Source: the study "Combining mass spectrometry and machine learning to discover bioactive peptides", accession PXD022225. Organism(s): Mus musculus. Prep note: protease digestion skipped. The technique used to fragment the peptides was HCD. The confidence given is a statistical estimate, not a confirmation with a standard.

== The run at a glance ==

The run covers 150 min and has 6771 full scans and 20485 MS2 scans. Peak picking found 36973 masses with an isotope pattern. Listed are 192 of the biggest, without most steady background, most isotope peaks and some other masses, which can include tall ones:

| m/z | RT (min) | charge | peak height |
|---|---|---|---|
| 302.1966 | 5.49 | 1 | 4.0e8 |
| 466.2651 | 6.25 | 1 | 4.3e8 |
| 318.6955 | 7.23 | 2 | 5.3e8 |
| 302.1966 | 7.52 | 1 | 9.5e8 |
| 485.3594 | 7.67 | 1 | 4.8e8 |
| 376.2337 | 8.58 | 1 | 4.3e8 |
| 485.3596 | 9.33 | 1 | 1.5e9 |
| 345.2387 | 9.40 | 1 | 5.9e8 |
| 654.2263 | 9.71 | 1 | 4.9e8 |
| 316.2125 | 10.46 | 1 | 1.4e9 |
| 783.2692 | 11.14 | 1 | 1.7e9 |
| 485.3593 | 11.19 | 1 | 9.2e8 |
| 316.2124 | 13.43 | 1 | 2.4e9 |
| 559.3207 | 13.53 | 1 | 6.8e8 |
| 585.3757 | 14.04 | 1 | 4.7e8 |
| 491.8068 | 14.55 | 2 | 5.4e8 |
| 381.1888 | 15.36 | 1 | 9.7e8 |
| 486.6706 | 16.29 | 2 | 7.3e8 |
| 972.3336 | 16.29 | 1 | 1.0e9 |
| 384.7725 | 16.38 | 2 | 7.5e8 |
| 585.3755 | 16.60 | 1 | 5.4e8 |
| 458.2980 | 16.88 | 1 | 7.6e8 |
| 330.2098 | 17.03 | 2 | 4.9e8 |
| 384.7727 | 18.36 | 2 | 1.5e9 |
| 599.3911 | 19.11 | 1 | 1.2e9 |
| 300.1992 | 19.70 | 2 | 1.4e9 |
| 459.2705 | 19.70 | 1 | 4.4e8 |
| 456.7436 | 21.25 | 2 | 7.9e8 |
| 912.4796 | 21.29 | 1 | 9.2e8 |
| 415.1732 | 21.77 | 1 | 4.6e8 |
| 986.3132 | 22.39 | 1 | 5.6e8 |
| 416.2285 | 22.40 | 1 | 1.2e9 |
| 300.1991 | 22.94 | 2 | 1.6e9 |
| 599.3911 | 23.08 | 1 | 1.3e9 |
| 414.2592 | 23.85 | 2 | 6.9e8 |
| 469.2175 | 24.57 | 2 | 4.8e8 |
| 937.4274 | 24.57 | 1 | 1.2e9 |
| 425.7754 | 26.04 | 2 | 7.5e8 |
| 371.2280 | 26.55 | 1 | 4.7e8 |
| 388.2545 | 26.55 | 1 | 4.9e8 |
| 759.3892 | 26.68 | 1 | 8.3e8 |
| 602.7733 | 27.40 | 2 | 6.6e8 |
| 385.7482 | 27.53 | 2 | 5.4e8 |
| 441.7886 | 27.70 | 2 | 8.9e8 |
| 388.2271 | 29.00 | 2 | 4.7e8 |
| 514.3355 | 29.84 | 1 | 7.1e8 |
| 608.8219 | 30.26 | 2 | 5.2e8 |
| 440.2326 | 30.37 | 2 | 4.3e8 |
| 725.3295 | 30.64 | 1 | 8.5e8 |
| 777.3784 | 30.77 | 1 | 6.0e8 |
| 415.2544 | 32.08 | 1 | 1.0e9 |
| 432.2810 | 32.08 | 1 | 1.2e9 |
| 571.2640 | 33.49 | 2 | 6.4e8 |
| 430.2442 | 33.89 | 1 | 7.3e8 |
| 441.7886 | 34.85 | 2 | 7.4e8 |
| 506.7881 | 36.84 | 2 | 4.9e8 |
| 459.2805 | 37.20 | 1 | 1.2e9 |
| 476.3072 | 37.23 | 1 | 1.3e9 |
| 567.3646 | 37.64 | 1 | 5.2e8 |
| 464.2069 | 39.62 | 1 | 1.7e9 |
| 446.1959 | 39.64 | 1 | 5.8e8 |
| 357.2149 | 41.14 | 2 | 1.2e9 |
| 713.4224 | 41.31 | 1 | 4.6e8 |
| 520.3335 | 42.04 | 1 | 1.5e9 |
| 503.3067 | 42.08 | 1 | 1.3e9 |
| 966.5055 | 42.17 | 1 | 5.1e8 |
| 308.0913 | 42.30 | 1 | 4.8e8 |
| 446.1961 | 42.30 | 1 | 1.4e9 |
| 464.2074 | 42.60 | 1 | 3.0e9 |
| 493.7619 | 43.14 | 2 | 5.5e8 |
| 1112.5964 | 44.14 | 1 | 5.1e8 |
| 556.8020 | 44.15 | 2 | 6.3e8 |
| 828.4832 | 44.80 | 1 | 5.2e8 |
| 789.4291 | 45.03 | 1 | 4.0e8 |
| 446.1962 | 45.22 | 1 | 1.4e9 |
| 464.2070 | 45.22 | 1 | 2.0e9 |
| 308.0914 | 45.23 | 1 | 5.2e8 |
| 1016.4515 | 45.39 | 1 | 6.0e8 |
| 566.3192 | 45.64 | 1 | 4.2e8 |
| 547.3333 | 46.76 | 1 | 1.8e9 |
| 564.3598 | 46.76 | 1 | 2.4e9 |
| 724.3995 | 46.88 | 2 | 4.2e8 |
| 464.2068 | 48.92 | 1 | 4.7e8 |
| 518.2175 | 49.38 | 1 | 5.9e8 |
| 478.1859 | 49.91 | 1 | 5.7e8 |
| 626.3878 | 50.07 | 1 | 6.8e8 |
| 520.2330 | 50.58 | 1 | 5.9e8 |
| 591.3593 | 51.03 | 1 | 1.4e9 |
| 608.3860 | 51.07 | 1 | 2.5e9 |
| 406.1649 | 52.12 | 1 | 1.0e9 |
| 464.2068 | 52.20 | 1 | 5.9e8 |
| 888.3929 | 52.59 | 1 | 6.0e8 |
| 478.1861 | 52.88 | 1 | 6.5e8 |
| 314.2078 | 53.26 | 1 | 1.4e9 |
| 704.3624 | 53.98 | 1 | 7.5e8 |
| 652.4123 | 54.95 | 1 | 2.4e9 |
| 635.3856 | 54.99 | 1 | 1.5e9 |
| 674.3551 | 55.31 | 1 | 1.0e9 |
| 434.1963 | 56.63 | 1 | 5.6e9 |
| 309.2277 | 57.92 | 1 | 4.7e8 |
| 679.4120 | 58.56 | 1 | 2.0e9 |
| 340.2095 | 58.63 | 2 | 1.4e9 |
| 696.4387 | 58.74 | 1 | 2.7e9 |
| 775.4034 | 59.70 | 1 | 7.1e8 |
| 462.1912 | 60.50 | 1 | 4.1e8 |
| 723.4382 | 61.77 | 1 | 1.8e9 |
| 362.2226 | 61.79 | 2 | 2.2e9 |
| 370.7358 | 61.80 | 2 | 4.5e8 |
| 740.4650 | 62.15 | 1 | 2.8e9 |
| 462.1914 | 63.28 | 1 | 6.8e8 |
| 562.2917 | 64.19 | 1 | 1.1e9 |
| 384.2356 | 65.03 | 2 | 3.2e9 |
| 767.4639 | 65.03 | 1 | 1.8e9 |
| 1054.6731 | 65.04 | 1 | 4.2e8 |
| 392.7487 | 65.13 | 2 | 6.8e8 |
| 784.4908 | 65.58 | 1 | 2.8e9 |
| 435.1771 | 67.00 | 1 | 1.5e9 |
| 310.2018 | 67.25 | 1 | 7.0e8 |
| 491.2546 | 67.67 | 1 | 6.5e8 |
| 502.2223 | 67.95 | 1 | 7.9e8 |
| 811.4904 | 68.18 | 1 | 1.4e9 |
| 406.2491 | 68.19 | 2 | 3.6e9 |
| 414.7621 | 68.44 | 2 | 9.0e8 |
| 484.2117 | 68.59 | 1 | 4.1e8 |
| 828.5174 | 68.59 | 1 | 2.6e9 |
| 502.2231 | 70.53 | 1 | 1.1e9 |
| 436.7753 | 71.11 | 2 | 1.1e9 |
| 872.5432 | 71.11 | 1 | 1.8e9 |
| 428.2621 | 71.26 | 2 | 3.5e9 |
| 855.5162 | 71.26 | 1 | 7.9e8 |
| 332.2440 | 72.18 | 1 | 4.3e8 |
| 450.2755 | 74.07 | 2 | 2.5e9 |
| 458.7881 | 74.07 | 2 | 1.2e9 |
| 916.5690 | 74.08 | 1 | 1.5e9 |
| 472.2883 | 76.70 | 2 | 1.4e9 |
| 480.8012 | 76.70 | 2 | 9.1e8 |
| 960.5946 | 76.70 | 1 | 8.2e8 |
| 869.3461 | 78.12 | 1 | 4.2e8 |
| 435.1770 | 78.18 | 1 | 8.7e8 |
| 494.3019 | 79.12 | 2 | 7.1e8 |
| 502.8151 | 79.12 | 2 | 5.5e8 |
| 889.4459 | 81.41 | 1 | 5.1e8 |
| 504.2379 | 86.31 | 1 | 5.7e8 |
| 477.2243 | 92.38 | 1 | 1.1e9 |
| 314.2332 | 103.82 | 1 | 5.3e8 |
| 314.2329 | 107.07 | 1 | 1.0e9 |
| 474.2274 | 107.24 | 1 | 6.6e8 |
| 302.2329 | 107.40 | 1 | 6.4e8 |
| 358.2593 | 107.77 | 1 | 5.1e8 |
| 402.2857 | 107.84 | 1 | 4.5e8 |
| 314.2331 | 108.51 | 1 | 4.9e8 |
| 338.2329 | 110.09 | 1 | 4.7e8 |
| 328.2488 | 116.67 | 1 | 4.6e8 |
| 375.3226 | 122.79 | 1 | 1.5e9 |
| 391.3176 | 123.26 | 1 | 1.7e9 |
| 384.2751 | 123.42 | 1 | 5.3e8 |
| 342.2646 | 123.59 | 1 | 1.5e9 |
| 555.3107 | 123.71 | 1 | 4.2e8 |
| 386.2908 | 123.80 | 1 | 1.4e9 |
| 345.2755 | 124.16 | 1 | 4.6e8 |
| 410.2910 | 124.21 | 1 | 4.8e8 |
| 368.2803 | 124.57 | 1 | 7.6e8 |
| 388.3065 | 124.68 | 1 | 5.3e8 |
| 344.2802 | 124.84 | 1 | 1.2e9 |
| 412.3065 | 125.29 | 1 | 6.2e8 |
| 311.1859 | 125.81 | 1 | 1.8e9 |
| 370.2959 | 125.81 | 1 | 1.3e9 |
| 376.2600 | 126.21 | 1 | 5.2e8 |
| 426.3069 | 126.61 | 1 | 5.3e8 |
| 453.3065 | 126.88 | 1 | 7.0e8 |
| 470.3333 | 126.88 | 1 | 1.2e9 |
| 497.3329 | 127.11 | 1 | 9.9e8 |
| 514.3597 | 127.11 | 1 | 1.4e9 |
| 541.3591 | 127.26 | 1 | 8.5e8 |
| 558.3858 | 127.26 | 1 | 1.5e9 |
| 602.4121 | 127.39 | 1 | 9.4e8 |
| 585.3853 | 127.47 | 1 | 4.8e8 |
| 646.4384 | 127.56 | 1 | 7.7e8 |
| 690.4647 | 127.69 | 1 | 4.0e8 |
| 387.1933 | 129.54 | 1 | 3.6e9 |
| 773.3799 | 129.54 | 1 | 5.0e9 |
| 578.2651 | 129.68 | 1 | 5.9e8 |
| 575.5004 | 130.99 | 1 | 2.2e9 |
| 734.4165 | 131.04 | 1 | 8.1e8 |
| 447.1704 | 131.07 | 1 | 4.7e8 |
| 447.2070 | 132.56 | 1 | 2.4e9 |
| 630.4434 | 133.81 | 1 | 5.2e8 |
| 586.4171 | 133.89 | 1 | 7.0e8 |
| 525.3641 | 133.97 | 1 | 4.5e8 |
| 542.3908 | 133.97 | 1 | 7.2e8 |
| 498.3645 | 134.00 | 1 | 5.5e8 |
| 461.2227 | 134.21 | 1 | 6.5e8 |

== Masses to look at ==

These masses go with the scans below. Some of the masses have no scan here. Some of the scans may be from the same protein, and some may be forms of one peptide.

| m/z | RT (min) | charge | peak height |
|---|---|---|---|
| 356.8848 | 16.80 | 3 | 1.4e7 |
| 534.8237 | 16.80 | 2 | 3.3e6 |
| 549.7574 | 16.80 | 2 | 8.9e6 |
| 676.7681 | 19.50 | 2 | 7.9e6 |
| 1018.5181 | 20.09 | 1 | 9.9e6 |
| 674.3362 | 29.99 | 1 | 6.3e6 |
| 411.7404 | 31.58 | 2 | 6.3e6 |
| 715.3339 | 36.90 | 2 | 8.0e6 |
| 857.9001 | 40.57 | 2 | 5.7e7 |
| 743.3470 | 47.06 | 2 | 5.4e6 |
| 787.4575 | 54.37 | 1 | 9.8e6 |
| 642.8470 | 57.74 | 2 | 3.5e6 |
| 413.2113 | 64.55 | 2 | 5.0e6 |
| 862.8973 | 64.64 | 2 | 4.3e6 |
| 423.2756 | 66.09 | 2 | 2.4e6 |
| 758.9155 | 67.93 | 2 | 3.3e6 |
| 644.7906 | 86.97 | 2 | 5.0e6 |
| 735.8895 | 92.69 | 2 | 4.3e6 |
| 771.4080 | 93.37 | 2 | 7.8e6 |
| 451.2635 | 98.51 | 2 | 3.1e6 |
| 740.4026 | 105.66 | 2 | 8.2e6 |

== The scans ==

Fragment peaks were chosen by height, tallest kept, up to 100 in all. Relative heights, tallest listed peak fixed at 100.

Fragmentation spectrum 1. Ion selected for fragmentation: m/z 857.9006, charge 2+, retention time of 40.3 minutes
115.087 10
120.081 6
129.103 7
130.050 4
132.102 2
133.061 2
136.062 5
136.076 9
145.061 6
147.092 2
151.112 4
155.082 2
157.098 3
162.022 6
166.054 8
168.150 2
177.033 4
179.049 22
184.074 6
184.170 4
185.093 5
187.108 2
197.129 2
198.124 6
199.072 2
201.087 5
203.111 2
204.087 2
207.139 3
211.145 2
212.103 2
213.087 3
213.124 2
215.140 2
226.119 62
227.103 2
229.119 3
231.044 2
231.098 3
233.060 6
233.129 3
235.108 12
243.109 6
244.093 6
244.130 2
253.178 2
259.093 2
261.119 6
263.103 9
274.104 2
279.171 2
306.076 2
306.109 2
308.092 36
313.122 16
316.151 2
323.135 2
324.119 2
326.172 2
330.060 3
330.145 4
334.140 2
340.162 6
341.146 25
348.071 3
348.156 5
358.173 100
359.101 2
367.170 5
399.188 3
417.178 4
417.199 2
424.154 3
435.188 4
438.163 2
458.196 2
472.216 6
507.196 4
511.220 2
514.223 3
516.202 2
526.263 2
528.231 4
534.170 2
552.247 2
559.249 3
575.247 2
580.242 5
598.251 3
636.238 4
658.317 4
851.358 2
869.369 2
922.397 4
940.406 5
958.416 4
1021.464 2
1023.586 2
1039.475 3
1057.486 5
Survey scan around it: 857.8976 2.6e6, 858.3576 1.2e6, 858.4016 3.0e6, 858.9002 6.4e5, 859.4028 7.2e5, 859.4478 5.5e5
Fragment annotation:
133.061 y1
136.076 Y immonium
157.098 a2
185.093 b2
243.109 y2-H2O
244.093 y2-NH3
261.119 y2
330.145 b3-H2O
340.162 y3-H2O
341.146 y3-NH3
348.156 b3
358.173 y3
417.178 b4-H2O
435.188 b4
472.216 y4
511.220 int(PYSY)
559.249 y5
580.242 b5-H2O
598.251 b5
658.317 y6
869.369 b8-H2O
940.406 b9-H2O
958.416 b9
1039.475 b10-H2O
1057.486 b10
ID: SPYSYSTTAVVSNPQN [0.99]

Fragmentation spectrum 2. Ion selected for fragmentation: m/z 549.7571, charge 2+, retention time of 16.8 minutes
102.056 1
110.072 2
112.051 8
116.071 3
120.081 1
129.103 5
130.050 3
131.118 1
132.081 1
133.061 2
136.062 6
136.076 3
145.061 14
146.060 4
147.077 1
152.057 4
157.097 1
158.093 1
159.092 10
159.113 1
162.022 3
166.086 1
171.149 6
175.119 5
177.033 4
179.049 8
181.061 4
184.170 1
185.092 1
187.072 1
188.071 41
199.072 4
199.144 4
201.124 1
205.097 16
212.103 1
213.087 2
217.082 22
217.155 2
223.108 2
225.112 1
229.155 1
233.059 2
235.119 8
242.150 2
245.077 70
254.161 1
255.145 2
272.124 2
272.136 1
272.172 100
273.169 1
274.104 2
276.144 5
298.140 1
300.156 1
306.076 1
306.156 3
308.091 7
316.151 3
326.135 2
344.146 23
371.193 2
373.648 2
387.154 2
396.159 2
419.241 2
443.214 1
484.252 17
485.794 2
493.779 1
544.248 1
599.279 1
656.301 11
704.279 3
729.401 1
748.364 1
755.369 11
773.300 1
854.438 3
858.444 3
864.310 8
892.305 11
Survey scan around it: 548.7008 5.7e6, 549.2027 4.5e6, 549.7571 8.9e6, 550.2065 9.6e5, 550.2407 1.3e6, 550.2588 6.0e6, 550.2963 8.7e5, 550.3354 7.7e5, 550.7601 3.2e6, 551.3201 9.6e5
Fragment annotation:
102.056 E immonium
129.103 int(VG-CO)
157.097 int(VG)
158.093 y1-NH3
171.149 int(VV-CO)
175.119 y1
185.092 int(DP-CO)
199.144 int(VV)
213.087 int(DP)
217.082 a2
245.077 b2
254.161 y2-H2O
255.145 y2-NH3
272.124 int(VGD)
272.172 y2
316.151 a3
326.135 b3-H2O
344.146 b3
371.193 int(VVGD)
443.214 b4
484.252 y4
599.279 y5
656.301 y6
755.369 y7
854.438 y8
ID: DEVVGDPDPR [0.99]

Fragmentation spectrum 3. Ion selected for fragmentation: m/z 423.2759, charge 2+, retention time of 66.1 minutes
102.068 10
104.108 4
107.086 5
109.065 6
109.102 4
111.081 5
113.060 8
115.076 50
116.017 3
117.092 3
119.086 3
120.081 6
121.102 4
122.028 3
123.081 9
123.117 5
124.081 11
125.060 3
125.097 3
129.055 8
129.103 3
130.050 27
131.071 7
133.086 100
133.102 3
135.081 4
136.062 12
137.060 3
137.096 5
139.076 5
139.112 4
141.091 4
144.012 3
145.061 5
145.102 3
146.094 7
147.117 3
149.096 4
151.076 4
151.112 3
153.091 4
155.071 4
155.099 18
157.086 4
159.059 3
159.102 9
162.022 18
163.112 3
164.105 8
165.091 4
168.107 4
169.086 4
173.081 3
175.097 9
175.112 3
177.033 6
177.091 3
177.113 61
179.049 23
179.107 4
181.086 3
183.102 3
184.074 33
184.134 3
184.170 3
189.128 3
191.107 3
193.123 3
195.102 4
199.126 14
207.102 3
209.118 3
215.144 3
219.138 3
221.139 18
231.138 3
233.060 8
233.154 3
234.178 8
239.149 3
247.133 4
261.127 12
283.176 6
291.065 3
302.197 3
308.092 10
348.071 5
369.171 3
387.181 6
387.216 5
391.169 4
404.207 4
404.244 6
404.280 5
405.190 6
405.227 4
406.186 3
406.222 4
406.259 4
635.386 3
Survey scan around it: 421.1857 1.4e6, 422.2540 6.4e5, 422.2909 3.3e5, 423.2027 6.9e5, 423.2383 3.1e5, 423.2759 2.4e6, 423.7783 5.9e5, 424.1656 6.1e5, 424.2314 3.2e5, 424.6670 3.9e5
Fragment annotation: -
ID: no reliable match

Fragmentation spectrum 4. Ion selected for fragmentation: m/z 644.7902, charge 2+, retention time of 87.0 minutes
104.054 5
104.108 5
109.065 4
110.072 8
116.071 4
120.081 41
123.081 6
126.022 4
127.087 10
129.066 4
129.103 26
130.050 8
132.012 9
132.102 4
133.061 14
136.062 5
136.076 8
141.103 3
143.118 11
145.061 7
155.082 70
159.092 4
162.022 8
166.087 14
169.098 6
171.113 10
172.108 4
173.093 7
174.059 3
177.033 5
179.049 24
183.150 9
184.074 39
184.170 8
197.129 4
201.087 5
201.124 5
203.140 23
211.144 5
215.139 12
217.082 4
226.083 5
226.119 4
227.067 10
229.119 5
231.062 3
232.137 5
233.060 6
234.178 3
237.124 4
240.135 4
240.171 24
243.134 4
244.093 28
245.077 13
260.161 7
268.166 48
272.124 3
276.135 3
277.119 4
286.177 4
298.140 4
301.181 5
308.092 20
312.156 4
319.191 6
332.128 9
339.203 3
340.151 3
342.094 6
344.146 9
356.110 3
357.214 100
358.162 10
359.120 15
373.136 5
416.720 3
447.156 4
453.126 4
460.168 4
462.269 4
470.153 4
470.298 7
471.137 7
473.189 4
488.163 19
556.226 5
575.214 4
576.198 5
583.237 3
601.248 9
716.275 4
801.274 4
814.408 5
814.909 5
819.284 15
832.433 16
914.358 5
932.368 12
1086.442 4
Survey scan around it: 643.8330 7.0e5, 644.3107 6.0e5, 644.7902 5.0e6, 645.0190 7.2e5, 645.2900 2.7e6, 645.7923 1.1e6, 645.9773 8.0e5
Fragment annotation:
203.140 y2
226.083 b2-H2O
227.067 b2-NH3
244.093 b2
260.161 y3
268.166 int(LPG)
332.128 int(IDC)
339.203 y4-H2O
340.151 int(DEI-H2O)
342.094 b3-NH3
357.214 y4
358.162 int(DEI)
359.120 b3
373.136 int(QDE)
460.168 a4
470.153 b4-H2O
470.298 y5
471.137 b4-NH3
473.189 int(DEID)
488.163 b4
583.237 b5-H2O
601.248 b5
716.275 b6
801.274 b7-H2O
819.284 b7
914.358 b8-H2O
932.368 b8
1086.442 b10
ID: DQDEIDCLPGLA [0.99]

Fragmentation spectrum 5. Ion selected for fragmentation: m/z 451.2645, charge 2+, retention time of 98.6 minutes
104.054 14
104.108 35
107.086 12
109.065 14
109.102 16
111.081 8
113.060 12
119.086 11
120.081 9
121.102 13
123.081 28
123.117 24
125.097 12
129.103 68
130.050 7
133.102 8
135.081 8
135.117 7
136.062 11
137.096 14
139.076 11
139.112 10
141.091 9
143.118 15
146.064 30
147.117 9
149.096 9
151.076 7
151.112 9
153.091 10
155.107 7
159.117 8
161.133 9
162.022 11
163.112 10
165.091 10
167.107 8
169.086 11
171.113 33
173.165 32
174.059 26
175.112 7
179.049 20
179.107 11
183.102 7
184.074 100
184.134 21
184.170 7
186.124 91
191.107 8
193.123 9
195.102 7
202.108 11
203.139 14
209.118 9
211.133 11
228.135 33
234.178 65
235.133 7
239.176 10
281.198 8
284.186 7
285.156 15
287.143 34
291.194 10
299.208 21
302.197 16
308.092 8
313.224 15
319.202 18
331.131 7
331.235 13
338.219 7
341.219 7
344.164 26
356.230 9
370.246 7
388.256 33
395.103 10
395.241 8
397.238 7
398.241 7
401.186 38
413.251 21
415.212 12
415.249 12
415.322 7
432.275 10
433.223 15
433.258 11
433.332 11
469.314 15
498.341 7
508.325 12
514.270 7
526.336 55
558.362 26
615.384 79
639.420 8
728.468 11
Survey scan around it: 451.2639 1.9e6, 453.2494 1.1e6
Fragment annotation:
104.054 M immonium
146.064 a1
174.059 b1
203.139 y2
228.135 int(LGG)
285.156 int(GGLG)
287.143 b2
299.208 int(LGK)
313.224 y3-H2O
331.235 y3
341.219 int(LGGL)
344.164 b3
356.230 int(GLGK)
370.246 y4-H2O
388.256 y4
401.186 b4
514.270 b5
558.362 y6
615.384 y7
728.468 y8
ID: [Acetyl]-MLGGLGKLA [0.99]

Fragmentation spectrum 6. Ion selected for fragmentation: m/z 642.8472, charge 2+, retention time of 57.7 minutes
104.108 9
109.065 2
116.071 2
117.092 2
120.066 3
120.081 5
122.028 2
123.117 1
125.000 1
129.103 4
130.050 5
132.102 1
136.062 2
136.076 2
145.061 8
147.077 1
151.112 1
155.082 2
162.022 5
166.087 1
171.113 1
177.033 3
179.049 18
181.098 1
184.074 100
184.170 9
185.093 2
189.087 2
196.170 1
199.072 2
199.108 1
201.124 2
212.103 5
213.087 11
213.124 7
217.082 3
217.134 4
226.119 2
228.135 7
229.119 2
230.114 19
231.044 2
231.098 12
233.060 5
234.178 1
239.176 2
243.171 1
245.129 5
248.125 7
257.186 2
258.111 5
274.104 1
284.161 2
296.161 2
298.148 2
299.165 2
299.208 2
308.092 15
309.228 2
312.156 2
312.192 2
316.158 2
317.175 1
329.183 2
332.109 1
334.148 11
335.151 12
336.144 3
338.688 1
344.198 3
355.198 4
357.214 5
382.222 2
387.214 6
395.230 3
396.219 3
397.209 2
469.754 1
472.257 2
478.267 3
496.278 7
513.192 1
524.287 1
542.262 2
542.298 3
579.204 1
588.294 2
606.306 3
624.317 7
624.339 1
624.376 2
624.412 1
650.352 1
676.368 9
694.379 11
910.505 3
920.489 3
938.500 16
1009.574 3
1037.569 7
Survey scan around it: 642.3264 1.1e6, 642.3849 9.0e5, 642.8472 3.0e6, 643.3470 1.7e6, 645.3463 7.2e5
Fragment annotation:
120.066 y1
120.081 F immonium
230.114 y2-H2O
231.098 y2-NH3
248.125 y2
296.161 b3
329.183 y3-H2O
344.198 int(PFV)
395.230 b4
397.209 int(TPTP)
472.257 int(PFVQ)
478.267 b5-H2O
496.278 b5
542.298 int(PTPFV)
676.368 b7-H2O
694.379 b7
910.505 a9
920.489 b9-H2O
938.500 b9
1009.574 a10
1037.569 b10
ID: PPTVTPTPFVQT [0.98]

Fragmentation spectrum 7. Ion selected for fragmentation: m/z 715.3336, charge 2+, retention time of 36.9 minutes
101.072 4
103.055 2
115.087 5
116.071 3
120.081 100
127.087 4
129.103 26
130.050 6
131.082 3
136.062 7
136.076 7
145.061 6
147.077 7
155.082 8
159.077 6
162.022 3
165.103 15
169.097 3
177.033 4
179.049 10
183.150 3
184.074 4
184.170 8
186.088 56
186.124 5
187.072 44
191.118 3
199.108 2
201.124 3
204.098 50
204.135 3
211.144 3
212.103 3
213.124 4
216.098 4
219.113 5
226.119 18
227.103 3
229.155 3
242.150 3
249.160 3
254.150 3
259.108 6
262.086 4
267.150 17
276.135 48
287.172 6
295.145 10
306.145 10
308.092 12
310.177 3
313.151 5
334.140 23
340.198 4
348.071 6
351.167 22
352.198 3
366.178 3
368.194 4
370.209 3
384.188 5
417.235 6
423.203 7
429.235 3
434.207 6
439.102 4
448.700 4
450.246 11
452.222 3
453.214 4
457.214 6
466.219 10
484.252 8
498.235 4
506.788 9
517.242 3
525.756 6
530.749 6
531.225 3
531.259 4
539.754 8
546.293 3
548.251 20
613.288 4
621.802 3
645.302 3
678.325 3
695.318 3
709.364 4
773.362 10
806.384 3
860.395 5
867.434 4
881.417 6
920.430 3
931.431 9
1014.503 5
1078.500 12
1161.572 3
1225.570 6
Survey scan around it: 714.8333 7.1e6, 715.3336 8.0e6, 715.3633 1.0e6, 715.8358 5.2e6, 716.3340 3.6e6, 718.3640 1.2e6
Fragment annotation: -
ID: no reliable match

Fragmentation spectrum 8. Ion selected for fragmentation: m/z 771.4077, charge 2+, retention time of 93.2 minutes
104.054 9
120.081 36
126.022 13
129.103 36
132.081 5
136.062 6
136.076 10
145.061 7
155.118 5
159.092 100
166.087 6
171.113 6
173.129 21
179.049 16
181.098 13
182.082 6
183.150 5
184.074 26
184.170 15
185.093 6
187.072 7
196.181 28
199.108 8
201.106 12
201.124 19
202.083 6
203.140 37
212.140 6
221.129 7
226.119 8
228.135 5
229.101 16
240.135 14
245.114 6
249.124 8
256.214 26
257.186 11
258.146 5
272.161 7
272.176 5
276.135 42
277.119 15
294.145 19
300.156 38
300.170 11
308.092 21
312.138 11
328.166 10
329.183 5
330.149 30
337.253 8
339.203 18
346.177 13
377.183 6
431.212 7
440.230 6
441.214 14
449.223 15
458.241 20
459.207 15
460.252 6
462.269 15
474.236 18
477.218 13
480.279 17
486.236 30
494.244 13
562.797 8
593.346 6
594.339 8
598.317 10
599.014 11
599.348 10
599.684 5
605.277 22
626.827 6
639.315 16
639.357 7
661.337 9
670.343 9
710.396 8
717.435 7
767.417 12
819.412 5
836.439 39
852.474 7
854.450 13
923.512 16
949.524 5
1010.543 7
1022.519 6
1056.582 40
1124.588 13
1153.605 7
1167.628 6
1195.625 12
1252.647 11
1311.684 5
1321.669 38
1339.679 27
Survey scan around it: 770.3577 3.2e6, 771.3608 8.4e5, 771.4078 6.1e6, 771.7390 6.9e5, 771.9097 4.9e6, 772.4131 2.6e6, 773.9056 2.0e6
Fragment annotation:
159.092 W immonium
187.072 b2
203.140 y2
240.135 int(GSI-H2O)
258.146 int(GSI)
272.161 a3
300.156 b3
329.183 y4-H2O
458.241 a4
486.236 b4
562.797 b10++
598.317 b11++
626.827 b12++
639.357 int(PRIASN)
661.337 b13-H2O++
670.343 b13++
852.474 b7
923.512 b8
1010.543 b9
1056.582 y11
1124.588 b10
1167.628 a11
1195.625 b11
1252.647 b12
1311.684 a13
1321.669 b13-H2O
1339.679 b13
ID: ADLWPRIASNAGSIA [0.99]

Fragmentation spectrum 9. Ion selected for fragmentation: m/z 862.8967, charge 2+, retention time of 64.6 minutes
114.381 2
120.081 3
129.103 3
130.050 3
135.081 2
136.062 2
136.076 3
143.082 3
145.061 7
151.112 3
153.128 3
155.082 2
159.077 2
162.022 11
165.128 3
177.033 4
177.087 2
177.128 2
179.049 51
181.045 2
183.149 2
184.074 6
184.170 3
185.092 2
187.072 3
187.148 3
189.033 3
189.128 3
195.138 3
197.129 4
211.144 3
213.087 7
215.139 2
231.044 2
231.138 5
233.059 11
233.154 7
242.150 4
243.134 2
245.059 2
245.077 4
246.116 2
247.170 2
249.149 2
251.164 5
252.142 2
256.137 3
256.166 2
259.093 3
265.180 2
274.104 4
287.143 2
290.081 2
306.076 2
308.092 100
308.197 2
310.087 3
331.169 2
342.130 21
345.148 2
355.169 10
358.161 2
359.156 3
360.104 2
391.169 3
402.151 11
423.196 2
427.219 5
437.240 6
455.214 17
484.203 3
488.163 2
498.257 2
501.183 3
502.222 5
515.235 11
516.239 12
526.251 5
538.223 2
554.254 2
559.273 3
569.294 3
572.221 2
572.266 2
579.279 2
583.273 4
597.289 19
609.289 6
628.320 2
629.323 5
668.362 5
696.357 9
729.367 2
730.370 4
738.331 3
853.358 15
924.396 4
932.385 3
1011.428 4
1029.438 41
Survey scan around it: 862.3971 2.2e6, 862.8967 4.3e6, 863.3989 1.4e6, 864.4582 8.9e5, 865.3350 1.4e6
Fragment annotation:
143.082 b2
159.077 y2-H2O
177.087 y2
242.150 b3
274.104 y3-H2O
583.273 b6
668.362 a7
696.357 b7
932.385 y9
1011.428 y10-H2O
1029.438 y10
ID: AAVPDEIPPLEGDEDAS [0.90]

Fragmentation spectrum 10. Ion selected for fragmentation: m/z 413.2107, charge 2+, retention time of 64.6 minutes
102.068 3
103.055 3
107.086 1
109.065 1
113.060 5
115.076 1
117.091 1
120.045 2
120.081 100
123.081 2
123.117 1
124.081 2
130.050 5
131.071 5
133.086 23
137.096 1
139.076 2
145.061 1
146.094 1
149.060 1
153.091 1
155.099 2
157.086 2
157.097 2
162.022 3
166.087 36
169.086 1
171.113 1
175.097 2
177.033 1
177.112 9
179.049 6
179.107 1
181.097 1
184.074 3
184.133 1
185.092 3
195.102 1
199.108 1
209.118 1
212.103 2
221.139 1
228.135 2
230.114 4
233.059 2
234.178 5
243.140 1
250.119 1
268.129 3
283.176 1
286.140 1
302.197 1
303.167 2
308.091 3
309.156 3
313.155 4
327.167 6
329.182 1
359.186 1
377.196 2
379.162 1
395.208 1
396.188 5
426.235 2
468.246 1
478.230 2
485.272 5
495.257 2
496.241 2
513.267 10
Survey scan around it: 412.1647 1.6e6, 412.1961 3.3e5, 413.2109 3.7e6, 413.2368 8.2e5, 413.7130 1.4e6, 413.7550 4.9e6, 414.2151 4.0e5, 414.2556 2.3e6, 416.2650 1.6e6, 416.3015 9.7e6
Fragment annotation: -
ID: unidentified

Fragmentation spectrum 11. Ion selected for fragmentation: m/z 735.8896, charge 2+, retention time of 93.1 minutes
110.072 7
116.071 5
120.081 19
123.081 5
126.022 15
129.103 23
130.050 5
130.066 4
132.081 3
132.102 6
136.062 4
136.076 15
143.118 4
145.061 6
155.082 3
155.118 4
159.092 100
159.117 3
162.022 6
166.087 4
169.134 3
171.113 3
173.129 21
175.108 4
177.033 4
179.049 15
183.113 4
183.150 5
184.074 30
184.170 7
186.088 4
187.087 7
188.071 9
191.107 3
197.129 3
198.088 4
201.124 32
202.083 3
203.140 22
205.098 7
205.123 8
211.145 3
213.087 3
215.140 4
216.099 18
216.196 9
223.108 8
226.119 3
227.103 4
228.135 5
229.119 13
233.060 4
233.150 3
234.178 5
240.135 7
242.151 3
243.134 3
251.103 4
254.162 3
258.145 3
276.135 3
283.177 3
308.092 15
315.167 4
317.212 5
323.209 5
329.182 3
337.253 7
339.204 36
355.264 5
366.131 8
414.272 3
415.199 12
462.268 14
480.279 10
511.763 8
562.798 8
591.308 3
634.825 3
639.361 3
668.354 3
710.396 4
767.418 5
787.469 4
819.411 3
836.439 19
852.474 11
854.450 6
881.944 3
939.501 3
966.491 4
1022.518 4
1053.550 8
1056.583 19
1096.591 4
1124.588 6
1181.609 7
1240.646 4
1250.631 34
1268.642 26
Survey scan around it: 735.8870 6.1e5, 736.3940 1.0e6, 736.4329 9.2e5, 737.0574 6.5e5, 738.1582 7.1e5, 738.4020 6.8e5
Compared with scan 8, this peptide measures about 71.04 Da lighter. Recurring here: that scan's y2 and y11. Shifted by that mass: scan 8's b3 to 229.119 (b2 here), b4 to 415.199 (b3 here), b8 to 852.474 (b7 here), b9 to 939.501 (b8 here), b10 to 1053.550 (b9 here).
Fragment annotation:
159.092 W immonium
198.088 int(AGS-H2O)
201.124 a2
203.140 y2
216.099 int(AGS)
229.119 b2
240.135 int(GSI-H2O)
258.145 int(GSI)
329.182 y4-H2O
415.199 b3
562.798 b10++
591.308 b11++
634.825 b12++
639.361 int(PRIASN)
668.354 b5
852.474 b7
939.501 b8
1053.550 b9
1056.583 y11
1096.591 a10
1124.588 b10
1181.609 b11
1240.646 a12
1250.631 b12-H2O
1268.642 b12
ID: DLWPRIASNAGSIA [0.99]

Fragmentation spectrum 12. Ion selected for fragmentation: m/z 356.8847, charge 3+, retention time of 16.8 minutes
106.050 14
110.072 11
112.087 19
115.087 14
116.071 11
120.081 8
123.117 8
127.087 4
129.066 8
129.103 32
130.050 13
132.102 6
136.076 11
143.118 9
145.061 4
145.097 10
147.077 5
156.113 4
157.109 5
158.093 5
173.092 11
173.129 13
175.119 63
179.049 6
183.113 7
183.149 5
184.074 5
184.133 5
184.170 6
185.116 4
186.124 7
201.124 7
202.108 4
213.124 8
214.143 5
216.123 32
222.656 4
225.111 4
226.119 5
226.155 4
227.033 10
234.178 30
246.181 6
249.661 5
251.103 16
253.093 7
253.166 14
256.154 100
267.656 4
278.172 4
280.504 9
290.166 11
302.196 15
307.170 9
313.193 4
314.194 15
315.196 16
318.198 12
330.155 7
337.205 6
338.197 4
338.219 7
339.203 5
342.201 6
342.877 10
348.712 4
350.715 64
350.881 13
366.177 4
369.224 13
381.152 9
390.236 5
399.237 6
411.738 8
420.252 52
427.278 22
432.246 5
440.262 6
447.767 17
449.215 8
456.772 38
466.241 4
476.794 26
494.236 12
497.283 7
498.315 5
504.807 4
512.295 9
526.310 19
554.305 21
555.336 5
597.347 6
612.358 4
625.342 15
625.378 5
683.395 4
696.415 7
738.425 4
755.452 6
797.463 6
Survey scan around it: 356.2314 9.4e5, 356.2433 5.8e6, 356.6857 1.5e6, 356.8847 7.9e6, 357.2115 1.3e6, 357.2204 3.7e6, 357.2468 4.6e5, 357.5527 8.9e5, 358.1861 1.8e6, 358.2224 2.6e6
Fragment annotation:
112.087 R-NH3 immonium
157.109 y1-H2O
158.093 y1-NH3
175.119 y1
185.116 b3++
213.124 b2
214.143 y3-NH3++
222.656 y3++
249.661 y4-NH3++
278.172 y5-NH3++
314.194 y2-NH3
315.196 y6++
342.201 y7-NH3++
350.715 y7++
350.881 prec-H2O+++
369.224 b3
420.252 y8-NH3++
427.278 y3-NH3
440.262 b4
447.767 b9++
476.794 y9-NH3++
497.283 b5
498.315 y4-NH3
526.310 a6
554.305 b6
555.336 y5-NH3
597.347 a7
612.358 y6-NH3
625.342 b7
683.395 y7-NH3
738.425 b8
ID: [Acetyl]-GLRAGGALRR [0.99]

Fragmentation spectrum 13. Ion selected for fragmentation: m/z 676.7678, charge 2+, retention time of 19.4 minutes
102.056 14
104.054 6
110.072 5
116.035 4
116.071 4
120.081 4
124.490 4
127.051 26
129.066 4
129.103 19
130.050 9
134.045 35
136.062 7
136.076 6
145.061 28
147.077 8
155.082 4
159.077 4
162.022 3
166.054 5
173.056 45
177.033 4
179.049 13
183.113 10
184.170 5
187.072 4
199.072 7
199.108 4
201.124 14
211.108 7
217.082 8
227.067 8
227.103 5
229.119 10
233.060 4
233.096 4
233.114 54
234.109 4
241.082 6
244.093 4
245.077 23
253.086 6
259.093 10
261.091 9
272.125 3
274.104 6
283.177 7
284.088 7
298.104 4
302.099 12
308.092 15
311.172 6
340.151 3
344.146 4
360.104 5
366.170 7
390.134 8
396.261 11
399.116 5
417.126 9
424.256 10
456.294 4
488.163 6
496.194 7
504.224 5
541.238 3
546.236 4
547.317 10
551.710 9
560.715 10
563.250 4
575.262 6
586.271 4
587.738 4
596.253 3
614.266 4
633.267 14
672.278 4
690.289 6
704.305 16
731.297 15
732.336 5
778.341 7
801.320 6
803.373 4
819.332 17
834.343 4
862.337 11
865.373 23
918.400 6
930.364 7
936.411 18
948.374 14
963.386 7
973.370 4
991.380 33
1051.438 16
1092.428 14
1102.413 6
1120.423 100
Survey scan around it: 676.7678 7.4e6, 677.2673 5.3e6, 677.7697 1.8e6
Fragment annotation:
102.056 E immonium
104.054 M immonium
116.035 y1-H2O
134.045 y1
145.061 a2
159.077 int(AS)
173.056 b2
187.072 int(DA)
201.124 int(EV-CO)
211.108 int(EV-H2O)
217.082 int(DE-CO)
227.067 int(DE-H2O)
229.119 int(EV)
233.096 int(ME-CO)
233.114 y2
241.082 int(EE-H2O)
245.077 int(DE)
259.093 int(EE)
261.091 int(ME)
274.104 a3
284.088 b3-H2O
302.099 b3
344.146 y3-H2O
360.104 int(DED)
390.134 int(MEE)
399.116 b4-H2O
417.126 b4
488.163 b5
496.194 b9++
504.224 int(SRME)
546.236 int(RMEE)
551.710 b10-H2O++
560.715 b10++
731.297 b7
778.341 y6
834.343 a8
862.337 b8
865.373 y7
918.400 y8-H2O
936.411 y8
963.386 a9
973.370 b9-H2O
991.380 b9
1051.438 y9
1092.428 a10
1102.413 b10-H2O
1120.423 b10
ID: GDEDASRMEEVD [0.99]

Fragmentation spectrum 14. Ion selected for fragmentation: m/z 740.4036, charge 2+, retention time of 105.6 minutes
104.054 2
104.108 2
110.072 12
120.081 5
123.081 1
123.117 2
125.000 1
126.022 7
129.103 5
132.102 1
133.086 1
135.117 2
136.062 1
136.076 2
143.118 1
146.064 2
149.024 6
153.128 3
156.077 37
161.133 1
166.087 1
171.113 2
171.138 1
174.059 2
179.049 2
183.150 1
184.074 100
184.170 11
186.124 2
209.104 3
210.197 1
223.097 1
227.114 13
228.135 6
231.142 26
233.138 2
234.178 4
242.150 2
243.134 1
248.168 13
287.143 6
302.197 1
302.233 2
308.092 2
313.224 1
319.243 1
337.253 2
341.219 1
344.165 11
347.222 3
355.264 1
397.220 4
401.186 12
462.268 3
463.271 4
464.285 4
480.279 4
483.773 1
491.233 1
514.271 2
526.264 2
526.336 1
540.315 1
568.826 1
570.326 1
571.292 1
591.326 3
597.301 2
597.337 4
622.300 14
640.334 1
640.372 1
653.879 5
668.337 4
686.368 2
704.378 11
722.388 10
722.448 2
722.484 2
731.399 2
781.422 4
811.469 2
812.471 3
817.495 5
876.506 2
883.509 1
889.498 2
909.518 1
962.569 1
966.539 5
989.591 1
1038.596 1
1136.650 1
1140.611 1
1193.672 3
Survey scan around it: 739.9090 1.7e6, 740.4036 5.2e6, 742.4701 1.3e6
Compared with scan 5, the neutral mass is about 578.28 Da heavier. Shared peaks include that scan's b1, b2, b3, b4 and b5. Moved by the same mass: scan 5's y2 to 781.422 (y8 here), y3 to 909.518 (y9 here), y4 to 966.539 (y10 here), y6 to 1136.650 (y12 here), y7 to 1193.672 (y13 here).
Fragment annotation:
104.054 M immonium
110.072 H immonium
146.064 a1
156.077 y1
174.059 b1
209.104 y2-H2O
227.114 y2
228.135 int(LGG)
242.150 int(GLA)
287.143 b2
313.224 int(KLA)
341.219 int(LGGL)
344.165 b3
397.220 y4
401.186 b4
483.773 y10++
514.271 b5
526.264 y5
540.315 y11++
568.826 y12++
571.292 b6
597.301 y6
597.337 y13++
653.879 y14++
668.337 y7
731.399 prec-H2O++
781.422 y8
812.471 b8
883.509 b9
909.518 y9
966.539 y10
1136.650 y12
1140.611 b12
1193.672 y13
ID: [Acetyl]-MLGGLGKLAAEGLAH [0.99]

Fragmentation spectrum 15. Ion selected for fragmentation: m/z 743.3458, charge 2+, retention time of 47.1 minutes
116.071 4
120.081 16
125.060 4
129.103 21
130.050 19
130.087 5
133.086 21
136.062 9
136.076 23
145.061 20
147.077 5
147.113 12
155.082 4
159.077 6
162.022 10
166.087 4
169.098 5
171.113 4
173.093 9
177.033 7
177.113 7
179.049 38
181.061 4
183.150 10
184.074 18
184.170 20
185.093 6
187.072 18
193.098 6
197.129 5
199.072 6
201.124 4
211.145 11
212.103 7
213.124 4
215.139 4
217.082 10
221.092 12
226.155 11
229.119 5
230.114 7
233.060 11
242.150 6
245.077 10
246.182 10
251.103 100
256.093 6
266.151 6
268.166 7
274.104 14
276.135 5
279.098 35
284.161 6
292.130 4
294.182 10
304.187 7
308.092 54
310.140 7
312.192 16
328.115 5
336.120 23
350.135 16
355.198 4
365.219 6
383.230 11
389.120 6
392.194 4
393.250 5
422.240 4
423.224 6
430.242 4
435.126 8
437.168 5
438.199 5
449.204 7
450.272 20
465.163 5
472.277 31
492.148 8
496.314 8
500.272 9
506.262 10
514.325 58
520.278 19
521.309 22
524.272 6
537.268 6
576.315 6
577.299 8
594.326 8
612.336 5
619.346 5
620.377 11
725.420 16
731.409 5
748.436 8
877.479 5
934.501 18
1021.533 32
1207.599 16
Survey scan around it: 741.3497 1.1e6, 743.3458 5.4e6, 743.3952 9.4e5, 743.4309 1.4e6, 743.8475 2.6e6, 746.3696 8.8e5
Fragment annotation:
120.081 F immonium
129.103 y1-H2O
130.087 y1-NH3
136.076 Y immonium
147.113 y1
246.182 y2
251.103 a2
256.093 int(GES-H2O)
274.104 int(GES)
276.135 int(AGF)
279.098 b2
336.120 b3
350.135 int(YGE)
393.250 y3
430.242 y8-H2O++
437.168 a4
450.272 y4
465.163 b4
521.309 y5
620.377 y6
731.409 y7-NH3
748.436 y7
877.479 y8
934.501 y9
1021.533 y10
1207.599 y12
ID: DYGESGEQVAGFVK [0.99]

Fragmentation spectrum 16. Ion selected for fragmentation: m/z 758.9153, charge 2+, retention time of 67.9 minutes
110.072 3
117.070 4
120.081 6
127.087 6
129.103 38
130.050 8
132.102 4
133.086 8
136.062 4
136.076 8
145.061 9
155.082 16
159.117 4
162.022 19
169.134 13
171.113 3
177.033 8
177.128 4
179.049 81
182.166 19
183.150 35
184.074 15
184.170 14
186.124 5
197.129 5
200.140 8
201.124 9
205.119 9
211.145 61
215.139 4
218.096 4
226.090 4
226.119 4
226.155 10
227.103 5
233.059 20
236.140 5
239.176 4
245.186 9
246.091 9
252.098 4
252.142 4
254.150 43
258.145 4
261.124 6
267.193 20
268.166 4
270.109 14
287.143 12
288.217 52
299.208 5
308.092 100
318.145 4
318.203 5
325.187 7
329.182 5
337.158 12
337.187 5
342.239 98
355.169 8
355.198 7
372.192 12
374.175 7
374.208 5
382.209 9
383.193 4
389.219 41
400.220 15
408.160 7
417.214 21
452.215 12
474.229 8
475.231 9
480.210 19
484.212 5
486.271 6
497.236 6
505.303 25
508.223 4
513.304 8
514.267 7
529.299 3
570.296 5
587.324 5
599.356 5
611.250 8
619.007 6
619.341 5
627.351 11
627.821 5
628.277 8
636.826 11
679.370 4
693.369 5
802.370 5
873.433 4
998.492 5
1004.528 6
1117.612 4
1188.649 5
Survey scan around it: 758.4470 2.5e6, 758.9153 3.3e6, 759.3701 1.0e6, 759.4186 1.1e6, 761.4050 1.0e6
Fragment annotation:
130.050 b1
132.102 y1
245.186 y2
329.182 b3
382.209 b4-H2O
383.193 b4-NH3
400.220 b4
513.304 b5
627.821 b12-H2O++
636.826 b12++
693.369 b13++
1004.528 y9
1117.612 y10
1188.649 y11
ID: [Acetyl]-SAKAISEQTGKELL [0.90]

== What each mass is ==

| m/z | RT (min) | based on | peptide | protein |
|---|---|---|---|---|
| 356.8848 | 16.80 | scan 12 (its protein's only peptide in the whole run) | [Acetyl]-GLRAGGALRR | Srxn1 (rests on one peptide) |
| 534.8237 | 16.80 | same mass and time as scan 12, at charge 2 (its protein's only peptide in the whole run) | [Acetyl]-GLRAGGALRR | Srxn1 (rests on one peptide) |
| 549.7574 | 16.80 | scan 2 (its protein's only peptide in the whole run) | DEVVGDPDPR | Plin5 (rests on one peptide) |
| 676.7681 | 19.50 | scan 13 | GDEDASRMEEVD | Hsp90ab1 |
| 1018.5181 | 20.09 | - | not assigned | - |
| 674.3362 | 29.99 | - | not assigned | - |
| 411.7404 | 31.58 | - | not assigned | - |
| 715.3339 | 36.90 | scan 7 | not assigned | - |
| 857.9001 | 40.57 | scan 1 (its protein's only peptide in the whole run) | SPYSYSTTAVVSNPQN | Ttr (rests on one peptide) |
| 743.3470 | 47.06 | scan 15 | DYGESGEQVAGFVK | Ctsa |
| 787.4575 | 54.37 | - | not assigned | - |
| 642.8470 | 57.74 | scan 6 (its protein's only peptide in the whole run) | PPTVTPTPFVQT | Dennd1a (rests on one peptide) |
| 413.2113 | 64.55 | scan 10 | not assigned | - |
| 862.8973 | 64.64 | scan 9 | AAVPDEIPPLEGDEDAS | Hsp90ab1 |
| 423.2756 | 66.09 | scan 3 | not assigned | - |
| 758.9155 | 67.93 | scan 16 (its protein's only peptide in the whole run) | [Acetyl]-SAKAISEQTGKELL | Acly (rests on one peptide) |
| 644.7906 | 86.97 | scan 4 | DQDEIDCLPGLA | Ctsa |
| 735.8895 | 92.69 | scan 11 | DLWPRIASNAGSIA | Rpl23 |
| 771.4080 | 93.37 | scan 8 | ADLWPRIASNAGSIA | Rpl23 |
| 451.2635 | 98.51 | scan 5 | [Acetyl]-MLGGLGKLA | Fam25a |
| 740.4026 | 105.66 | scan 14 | [Acetyl]-MLGGLGKLAAEGLAH | Fam25a |

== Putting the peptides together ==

- Scans 4 and 15: 2 peptides of Lysosomal protective protein (Ctsa, P16675). These scans cover residues 26-37 and 423-436 of its 474 residues.
- Scans 5 and 14: 2 peptides of Protein FAM25A (Fam25a, Q8CF02). These scans cover residues 1-15 of its 89 residues.
- Scans 8 and 11: 2 peptides of Large ribosomal subunit protein uL14 (Rpl23, P62830). These scans cover residues 126-140 of its 140 residues.
- Scans 9 and 13: 2 peptides of Heat shock protein HSP 90-beta (Hsp90ab1, P11499). These scans cover residues 702-724 of its 724 residues.